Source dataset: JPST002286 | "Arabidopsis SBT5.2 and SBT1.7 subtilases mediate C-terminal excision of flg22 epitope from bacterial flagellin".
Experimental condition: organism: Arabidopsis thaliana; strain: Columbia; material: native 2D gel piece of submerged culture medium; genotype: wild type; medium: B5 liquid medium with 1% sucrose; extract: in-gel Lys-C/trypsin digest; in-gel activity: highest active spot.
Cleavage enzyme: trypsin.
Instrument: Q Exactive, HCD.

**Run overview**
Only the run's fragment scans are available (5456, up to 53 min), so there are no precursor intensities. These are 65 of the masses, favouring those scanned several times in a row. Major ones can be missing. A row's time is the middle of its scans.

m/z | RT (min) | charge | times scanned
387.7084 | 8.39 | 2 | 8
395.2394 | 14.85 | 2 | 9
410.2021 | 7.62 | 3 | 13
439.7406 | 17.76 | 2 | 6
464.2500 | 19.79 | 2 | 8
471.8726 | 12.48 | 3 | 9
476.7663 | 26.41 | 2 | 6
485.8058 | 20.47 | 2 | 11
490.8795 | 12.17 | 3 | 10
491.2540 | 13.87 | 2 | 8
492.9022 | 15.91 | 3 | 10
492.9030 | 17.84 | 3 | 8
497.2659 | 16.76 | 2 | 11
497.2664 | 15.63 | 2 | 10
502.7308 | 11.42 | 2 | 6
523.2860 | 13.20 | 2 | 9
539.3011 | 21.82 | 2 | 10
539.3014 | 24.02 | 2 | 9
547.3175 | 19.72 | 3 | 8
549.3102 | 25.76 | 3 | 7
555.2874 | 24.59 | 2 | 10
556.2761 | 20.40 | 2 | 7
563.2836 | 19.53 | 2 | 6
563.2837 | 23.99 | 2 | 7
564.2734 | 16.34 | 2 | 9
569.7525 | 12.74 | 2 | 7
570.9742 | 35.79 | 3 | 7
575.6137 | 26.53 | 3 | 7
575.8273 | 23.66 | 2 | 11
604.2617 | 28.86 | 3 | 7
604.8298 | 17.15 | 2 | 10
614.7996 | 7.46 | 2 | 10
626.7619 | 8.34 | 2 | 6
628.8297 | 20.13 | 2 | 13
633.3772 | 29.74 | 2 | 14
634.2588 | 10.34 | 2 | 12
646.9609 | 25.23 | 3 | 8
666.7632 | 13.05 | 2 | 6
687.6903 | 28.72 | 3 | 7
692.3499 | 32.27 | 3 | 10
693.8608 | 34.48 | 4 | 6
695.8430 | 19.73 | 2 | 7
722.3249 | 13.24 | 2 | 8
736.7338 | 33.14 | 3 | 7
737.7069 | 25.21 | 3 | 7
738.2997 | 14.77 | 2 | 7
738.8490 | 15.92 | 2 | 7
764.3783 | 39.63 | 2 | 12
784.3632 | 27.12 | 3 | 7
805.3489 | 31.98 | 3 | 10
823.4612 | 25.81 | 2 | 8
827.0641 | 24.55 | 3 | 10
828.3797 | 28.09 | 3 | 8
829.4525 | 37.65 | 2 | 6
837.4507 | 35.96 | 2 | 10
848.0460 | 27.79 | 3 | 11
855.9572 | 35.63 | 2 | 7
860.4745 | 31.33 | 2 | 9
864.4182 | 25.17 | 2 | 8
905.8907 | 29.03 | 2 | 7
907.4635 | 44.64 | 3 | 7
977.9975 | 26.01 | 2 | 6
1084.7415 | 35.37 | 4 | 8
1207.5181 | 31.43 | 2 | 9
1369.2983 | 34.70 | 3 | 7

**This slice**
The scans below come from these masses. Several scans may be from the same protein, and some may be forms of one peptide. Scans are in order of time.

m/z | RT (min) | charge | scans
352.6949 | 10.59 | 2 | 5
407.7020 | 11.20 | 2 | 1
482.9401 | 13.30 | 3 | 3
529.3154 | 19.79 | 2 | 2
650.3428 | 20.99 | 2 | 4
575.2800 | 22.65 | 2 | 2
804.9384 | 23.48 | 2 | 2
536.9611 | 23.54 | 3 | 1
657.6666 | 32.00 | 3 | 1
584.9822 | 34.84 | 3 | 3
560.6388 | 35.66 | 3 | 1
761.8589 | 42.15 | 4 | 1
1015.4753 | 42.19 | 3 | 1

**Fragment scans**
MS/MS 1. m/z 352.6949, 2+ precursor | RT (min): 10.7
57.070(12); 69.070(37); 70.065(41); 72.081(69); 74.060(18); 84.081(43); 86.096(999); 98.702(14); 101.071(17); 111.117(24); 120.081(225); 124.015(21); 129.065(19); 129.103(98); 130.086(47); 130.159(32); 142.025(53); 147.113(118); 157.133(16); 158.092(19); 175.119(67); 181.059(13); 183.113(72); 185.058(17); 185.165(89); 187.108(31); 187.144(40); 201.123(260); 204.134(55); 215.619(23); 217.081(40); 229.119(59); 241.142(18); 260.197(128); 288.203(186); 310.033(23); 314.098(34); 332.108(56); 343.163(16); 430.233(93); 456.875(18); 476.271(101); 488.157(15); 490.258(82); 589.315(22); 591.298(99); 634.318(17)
Fragment ions: no assignments
Potential peptides: no confident match

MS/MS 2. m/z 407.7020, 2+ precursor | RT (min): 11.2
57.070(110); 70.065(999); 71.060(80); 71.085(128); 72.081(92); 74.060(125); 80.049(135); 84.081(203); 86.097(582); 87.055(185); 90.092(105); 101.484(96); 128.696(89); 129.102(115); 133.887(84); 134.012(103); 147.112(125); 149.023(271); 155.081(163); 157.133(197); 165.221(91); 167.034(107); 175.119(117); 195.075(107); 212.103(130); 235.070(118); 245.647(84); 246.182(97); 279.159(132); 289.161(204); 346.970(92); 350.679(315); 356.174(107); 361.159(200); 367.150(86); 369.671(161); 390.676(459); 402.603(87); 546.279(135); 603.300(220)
Fragment ions:
70.065,immonium P
87.055,a1
175.119,y1
195.075,b2-NH3
212.103,b2
289.161,y2
350.679,y6²⁺
546.279,y4
603.300,y5
Potential peptides:
1) NPGAWNR (98%)
Source protein: Serine carboxypeptidase-like 50 (SCPL50, Q9M9Q6, Arabidopsis thaliana)

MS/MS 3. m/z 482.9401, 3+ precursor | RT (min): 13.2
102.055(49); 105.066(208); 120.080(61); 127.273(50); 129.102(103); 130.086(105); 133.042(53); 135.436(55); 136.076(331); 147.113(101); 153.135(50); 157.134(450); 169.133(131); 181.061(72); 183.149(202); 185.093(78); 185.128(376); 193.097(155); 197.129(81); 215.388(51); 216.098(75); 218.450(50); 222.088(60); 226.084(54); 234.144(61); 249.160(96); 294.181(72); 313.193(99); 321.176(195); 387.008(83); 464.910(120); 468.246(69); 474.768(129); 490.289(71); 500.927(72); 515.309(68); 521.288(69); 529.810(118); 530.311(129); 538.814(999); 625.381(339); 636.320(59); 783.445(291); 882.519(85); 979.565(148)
Fragment ions:
129.102,y1-H2O
130.086,y1-NH3
147.113,y1
157.134,a2
169.133,internal PV-CO
185.128,b2
197.129,internal PV
294.181,internal PPV
313.193,y6²⁺
468.246,b5
490.289,y10²⁺
529.810,y11-H2O²⁺
530.311,y11-H2O²⁺ 13C
538.814,y11²⁺
625.381,y6
783.445,y8
882.519,y9
979.565,y10
Potential peptides:
1) LAADPPVGTPARPGK (99%)
Source protein: glucan endo-1,3-beta-D-glucosidase (At3g07320, A0A654F4Y2, Arabidopsis thaliana)

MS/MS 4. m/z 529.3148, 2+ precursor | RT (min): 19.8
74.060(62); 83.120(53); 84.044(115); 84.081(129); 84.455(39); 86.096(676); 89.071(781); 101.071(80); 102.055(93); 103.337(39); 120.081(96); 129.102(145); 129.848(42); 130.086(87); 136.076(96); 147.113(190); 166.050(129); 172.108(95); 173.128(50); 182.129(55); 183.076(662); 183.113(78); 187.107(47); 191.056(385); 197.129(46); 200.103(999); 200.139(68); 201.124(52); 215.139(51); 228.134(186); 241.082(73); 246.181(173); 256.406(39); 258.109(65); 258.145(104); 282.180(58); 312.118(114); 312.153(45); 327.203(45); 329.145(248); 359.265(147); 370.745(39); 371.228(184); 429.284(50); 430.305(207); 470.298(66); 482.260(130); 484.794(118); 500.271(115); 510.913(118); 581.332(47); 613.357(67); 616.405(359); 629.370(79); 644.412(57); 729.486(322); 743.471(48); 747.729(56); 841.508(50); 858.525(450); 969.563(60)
Fragment ions:
84.044,immonium E-H2O
84.081,immonium K-NH3
86.096,immonium L/I
101.071,immonium Q
102.055,immonium E
129.102,y1-H2O
130.086,y1-NH3
147.113,y1
172.108,a2
173.128,internal IS-CO
183.076,b2-NH3
183.113,internal IS-H2O
187.107,internal SV
200.103,b2
201.124,internal IS
246.181,y2
258.109,internal QE
258.145,internal SVA
312.118,b3-NH3
329.145,b3
359.265,y3
371.228,internal ISVA
430.305,y4
484.794,y9-H2O²⁺
616.405,y6
729.486,y7
841.508,y8-NH3
858.525,y8
969.563,y9-NH3
Potential peptides:
1) AQEISVALVK (70%)
2) AQELSVALVK (30%)
The I/L forms fit the peaks equally well.
Source protein: Serine carboxypeptidase-like 50 (SCPL50, Q9M9Q6, Arabidopsis thaliana)

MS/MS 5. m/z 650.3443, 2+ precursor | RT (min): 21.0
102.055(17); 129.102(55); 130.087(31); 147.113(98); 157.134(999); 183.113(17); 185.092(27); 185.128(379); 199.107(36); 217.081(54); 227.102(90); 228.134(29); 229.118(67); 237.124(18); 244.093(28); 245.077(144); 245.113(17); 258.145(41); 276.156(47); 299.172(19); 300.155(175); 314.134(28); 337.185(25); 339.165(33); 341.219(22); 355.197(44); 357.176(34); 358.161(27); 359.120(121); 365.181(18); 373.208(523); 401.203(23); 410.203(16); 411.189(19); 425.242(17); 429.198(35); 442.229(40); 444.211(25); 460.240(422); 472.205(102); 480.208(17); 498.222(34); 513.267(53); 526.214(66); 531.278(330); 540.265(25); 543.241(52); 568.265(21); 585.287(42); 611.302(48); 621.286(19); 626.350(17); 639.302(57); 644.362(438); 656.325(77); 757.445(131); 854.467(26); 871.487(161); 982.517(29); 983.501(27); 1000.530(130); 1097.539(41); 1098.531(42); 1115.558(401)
Fragment ions:
102.055,immonium E
129.102,y1-H2O
130.087,y1-NH3
147.113,y1
157.134,a2
185.092,internal SP
185.128,b2
199.107,internal PE-CO
217.081,internal DE-CO
227.102,internal PE
228.134,internal NL
229.118,internal LD
244.093,internal EN
245.077,internal DE
258.145,y2-H2O
276.156,y2
300.155,b3
314.134,internal SPE
339.165,internal ENL-H2O
341.219,internal NLL
355.197,y3-H2O
357.176,internal ENL
358.161,internal LDE
359.120,internal DEN
373.208,y3
401.203,a4
411.189,b4-H2O
429.198,b4
442.229,y4-H2O
460.240,y4
472.205,internal LDEN
513.267,y5-H2O
526.214,b5-NH3
531.278,y5
543.241,b5
626.350,y6-H2O
639.302,b6-NH3
644.362,y6
656.325,b6
757.445,y7
854.467,y8-NH3
871.487,y8
982.517,y9-H2O
983.501,y9-NH3
1000.530,y9
1097.539,y10-H2O
1098.531,y10-NH3
1115.558,y10
Potential peptides:
1) ALDENLLASPEK (99%)
Source protein: Endochitinase CHI (CHI, O24603, Arabidopsis thaliana)

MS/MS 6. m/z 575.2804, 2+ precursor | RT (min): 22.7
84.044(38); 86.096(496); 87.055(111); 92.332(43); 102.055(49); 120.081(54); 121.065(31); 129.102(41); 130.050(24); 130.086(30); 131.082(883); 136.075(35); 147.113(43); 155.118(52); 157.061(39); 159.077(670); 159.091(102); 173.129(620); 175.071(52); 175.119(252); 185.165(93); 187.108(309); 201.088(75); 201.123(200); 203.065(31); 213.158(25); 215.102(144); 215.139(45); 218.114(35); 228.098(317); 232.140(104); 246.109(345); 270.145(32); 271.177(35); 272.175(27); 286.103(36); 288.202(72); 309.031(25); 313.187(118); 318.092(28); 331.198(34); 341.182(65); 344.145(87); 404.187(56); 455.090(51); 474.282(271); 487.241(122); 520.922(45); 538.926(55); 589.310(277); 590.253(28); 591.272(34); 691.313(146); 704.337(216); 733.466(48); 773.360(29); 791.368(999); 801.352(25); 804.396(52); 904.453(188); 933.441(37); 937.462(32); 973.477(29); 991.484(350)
Fragment ions:
86.096,immonium L/I
131.082,a2
159.077,b2
159.091,immonium W
173.129,internal SL-CO
175.071,internal SD-CO
175.119,y1
201.123,internal SL
203.065,internal SD
218.114,a3
228.098,b3-H2O
246.109,b3
271.177,y2-NH3
288.202,y2
318.092,internal SDD
341.182,b4-H2O
474.282,y3
487.241,y8-H2O²⁺
589.310,y4
704.337,y5
773.360,y6-H2O
791.368,y6
904.453,y7
973.477,y8-H2O
991.484,y8
Potential peptides:
1) SASLSDDWIR (99%)
Source protein: glucan endo-1,3-beta-D-glucosidase (At3g07320, A0A654F4Y2, Arabidopsis thaliana)
Probably mixed in: DVEITWGDGR (2+), giving b2 215.102, y2 232.140, b3 344.145, y4 404.187, y6 691.313, y7 804.396, y8 933.441

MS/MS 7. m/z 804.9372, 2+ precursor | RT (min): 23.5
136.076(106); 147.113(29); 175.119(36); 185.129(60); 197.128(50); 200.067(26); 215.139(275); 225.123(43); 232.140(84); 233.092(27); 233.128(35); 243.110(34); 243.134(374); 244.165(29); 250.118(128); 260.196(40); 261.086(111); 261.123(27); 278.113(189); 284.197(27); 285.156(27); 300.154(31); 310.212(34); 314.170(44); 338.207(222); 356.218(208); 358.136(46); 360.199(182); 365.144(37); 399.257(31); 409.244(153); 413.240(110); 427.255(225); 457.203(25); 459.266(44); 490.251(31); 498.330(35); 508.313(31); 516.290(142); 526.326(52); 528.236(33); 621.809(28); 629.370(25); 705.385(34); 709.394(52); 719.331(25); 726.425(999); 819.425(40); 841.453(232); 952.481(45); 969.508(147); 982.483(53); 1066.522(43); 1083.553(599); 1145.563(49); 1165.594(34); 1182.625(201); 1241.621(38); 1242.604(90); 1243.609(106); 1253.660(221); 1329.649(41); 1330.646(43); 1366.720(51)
Fragment ions:
175.119,y1
185.129,internal IA
215.139,a2
225.123,b2-H2O
232.140,y2
243.110,internal NQ
243.134,b2
284.197,internal IAV
285.156,internal AVN
338.207,b3-H2O
356.218,b3
358.136,internal NQD
360.199,y3
399.257,a4
409.244,b4-H2O
427.255,b4
457.203,internal VNQD
459.266,y4
498.330,a5
508.313,b5-H2O
516.290,y5
526.326,b5
629.370,y6
709.394,y7-NH3
726.425,y7
841.453,y8
952.481,y9-NH3
969.508,y9
1066.522,y10-NH3
1083.553,y10
1165.594,y11-NH3
1182.625,y11
1253.660,y12
Potential peptides:
1) EIIAVNQDPLGVQGR (99%)
Source protein: Alpha-galactosidase 3 (AGAL3, Q8VXZ7, Arabidopsis thaliana)

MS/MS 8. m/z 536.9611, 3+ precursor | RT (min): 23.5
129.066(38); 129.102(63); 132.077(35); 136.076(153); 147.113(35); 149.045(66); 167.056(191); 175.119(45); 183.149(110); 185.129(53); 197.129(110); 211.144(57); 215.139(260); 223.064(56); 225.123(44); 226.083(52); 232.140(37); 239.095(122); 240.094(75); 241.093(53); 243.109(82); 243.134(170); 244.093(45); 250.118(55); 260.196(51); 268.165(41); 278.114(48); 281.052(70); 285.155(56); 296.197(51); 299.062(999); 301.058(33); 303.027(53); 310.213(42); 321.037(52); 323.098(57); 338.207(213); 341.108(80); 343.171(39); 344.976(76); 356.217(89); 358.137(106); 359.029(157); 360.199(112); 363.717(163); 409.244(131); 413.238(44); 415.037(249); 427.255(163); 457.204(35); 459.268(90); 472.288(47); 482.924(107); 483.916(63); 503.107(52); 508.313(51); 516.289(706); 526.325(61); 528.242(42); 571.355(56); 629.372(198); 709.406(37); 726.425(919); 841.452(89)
The same neutral mass as scan 7, at another charge and at about the same time. The peaks in common include that scan's y1, y2, y3, y4, y5, y6, y7 and y8.
Fragment ions:
175.119,y1
183.149,internal PL-CO
185.129,internal IA
211.144,internal PL
215.139,a2
225.123,b2-H2O
232.140,y2
243.109,internal NQ
243.134,b2
244.093,internal QD
268.165,internal PLG
285.155,internal AVN
338.207,b3-H2O
343.171,y3-NH3
356.217,b3
358.137,internal NQD
360.199,y3
363.717,y7²⁺
409.244,b4-H2O
427.255,b4
457.204,internal VNQD
459.268,y4
508.313,b5-H2O
516.289,y5
526.325,b5
629.372,y6
709.406,y7-NH3
726.425,y7
841.452,y8
Potential peptides:
1) EIIAVNQDPLGVQGR (99%)
Source protein: Alpha-galactosidase 3 (AGAL3, Q8VXZ7, Arabidopsis thaliana)

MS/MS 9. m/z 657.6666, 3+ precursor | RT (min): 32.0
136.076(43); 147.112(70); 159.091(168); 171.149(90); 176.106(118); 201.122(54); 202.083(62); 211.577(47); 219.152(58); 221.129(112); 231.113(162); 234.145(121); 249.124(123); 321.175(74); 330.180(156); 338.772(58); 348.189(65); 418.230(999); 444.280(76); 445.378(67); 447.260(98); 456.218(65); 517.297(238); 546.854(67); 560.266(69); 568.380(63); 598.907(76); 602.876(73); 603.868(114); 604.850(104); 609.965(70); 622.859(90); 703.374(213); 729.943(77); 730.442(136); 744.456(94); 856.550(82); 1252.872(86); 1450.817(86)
Fragment ions:
147.112,y1
159.091,immonium W
201.122,internal TV
202.083,internal SN
221.129,a2
231.113,b2-H2O
234.145,y2
249.124,b2
321.175,y3
330.180,b3-H2O
348.189,b3
418.230,y4
447.260,b4
517.297,y5
703.374,y6
Potential peptides:
1) FTVVFDTGSSNLWVPSSK (99%)
Source protein: Aspartic proteinase A1 (APA1, O65390, Arabidopsis thaliana)

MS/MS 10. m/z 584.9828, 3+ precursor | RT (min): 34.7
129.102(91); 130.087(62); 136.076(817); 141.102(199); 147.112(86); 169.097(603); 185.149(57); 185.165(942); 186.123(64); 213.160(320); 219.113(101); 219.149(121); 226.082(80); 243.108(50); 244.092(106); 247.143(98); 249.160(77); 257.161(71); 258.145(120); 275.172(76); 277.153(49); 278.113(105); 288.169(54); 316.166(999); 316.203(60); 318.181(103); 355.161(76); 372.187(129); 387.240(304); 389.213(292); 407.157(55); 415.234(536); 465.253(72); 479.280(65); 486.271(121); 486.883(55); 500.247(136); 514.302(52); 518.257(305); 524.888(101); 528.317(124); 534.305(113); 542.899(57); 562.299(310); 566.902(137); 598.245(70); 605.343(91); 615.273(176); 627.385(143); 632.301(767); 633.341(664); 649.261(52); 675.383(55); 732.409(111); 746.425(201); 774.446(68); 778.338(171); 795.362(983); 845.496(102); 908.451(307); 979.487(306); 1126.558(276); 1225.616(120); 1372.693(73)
Fragment ions:
129.102,y1-H2O
130.087,y1-NH3
136.076,immonium Y
141.102,internal PA-CO
147.112,y1
169.097,internal PA
185.165,a2
213.160,b2
219.113,internal AF
219.149,internal FV-CO
226.082,internal NE-H2O
243.108,internal NQ
244.092,internal NE
247.143,internal FV
249.160,internal LY-CO
257.161,y2-H2O
258.145,y2-NH3
275.172,y2
277.153,internal LY
278.113,internal YN
316.166,internal PAF
318.181,internal AFV
372.187,y3-NH3
389.213,y3
407.157,internal YNE
415.234,internal PAFV
465.253,internal AFVF
500.247,y4-H2O
518.257,y4
528.317,b5
562.299,internal PAFVF
615.273,y5-NH3
627.385,b6
632.301,y5
633.341,internal PAFVFA
774.446,b7
778.338,y6-NH3
795.362,y6
845.496,b8
908.451,y7
979.487,y8
1126.558,y9
1225.616,y10
1372.693,y11
Potential peptides:
1) VLPAFVFALYNENQK (99%)
Source protein: glucan endo-1,3-beta-D-glucosidase (At3g07320, A0A654F4Y2, Arabidopsis thaliana)

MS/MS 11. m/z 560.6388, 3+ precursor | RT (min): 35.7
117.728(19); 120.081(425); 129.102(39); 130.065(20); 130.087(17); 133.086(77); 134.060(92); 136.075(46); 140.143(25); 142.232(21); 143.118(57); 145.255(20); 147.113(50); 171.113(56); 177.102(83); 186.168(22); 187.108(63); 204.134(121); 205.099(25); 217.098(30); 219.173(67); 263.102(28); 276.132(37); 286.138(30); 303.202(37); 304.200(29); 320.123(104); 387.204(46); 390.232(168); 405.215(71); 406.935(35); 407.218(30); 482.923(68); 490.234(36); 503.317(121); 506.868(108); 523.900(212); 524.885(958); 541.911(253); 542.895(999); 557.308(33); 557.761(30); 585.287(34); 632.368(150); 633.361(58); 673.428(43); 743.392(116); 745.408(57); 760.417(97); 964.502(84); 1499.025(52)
Fragment ions:
120.081,immonium F
129.102,y1-H2O
130.087,y1-NH3
147.113,y1
187.108,y2-NH3
204.134,y2
263.102,b2
286.138,internal DGI
303.202,y3
320.123,b3
390.232,y4
503.317,y5
743.392,y7-NH3
760.417,y7
964.502,y9
Potential peptides:
1) FDGILGLGFQEISVGK (99%)
Source protein: Aspartic proteinase A1 (APA1, O65390, Arabidopsis thaliana)

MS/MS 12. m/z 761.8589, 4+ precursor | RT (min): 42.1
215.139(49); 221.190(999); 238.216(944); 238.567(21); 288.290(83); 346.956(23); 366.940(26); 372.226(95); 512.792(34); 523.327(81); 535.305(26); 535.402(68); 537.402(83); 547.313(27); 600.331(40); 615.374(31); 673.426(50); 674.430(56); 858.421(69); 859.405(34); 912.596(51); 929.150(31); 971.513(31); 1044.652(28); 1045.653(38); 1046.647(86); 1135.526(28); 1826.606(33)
Fragment ions:
215.139,a2
372.226,y4
600.331,y6
858.421,y8
971.513,y9
Potential peptides:
1) EIAAFFAHVAQETGFMC[+57.0215]YIEEIDGPAK (60%)
Source protein: Endochitinase CHI (CHI, O24603, Arabidopsis thaliana), if the peptide is right

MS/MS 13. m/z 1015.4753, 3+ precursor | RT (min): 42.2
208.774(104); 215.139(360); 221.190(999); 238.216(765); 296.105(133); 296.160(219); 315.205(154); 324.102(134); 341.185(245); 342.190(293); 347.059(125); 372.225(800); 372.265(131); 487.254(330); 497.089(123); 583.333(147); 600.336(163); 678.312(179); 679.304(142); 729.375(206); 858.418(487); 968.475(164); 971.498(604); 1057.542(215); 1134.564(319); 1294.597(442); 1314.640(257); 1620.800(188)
Fragment ions:
215.139,a2
296.105,internal C[+57.0215]Y-CO
296.160,b3-H2O
315.205,y3
324.102,internal C[+57.0215]Y
372.225,y4
487.254,y5
600.336,y6
729.375,y7
858.418,y8
971.498,y9
1057.542,b10
1134.564,y10
1294.597,y11
1314.640,b12
Potential peptides:
1) EIAAFFAHVAQETGFMC[+57.0215]YIEEIDGPAK (90%)
Source protein: Endochitinase CHI (CHI, O24603, Arabidopsis thaliana)

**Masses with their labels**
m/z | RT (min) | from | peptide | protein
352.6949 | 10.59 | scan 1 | unknown | -
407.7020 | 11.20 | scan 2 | NPGAWNR | SCPL50
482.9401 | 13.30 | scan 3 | LAADPPVGTPARPGK | glucan endo-1,3-beta-D-glucosidase (A0A654F4Y2)
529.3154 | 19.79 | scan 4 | AQEISVALVK (I or L uncertain) | SCPL50
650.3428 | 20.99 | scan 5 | ALDENLLASPEK | CHI
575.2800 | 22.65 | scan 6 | SASLSDDWIR | glucan endo-1,3-beta-D-glucosidase (A0A654F4Y2)
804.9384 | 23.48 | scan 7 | EIIAVNQDPLGVQGR | AGAL3
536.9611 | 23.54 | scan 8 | EIIAVNQDPLGVQGR | AGAL3
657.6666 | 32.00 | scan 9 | FTVVFDTGSSNLWVPSSK | APA1
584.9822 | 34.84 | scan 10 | VLPAFVFALYNENQK | glucan endo-1,3-beta-D-glucosidase (A0A654F4Y2)
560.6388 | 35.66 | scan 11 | FDGILGLGFQEISVGK | APA1
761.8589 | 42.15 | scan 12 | EIAAFFAHVAQETGFMC[+57.0215]YIEEIDGPAK (uncertain) | CHI, if the peptide is right
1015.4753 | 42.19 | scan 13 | EIAAFFAHVAQETGFMC[+57.0215]YIEEIDGPAK | CHI

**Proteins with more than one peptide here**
- Scans 2 and 4: 2 peptides of Serine carboxypeptidase-like 50 (SCPL50, Q9M9Q6, Arabidopsis thaliana). These scans cover residues 104-110 and 234-243 of its 444 residues.
- Scans 3, 6 and 10: 3 peptides of glucan endo-1,3-beta-D-glucosidase (At3g07320, A0A654F4Y2, Arabidopsis thaliana). These scans cover residues 89-98 and 294-323 of its 460 residues.
- Scans 5 and 13: 2 peptides of Endochitinase CHI (CHI, O24603, Arabidopsis thaliana). These scans cover residues 125-151 and 193-204 of its 277 residues. Scan 12 may belong here too.
- Scans 9 and 11: 2 peptides of Aspartic proteinase A1 (APA1, O65390, Arabidopsis thaliana). These scans cover residues 95-112 and 186-201 of its 506 residues.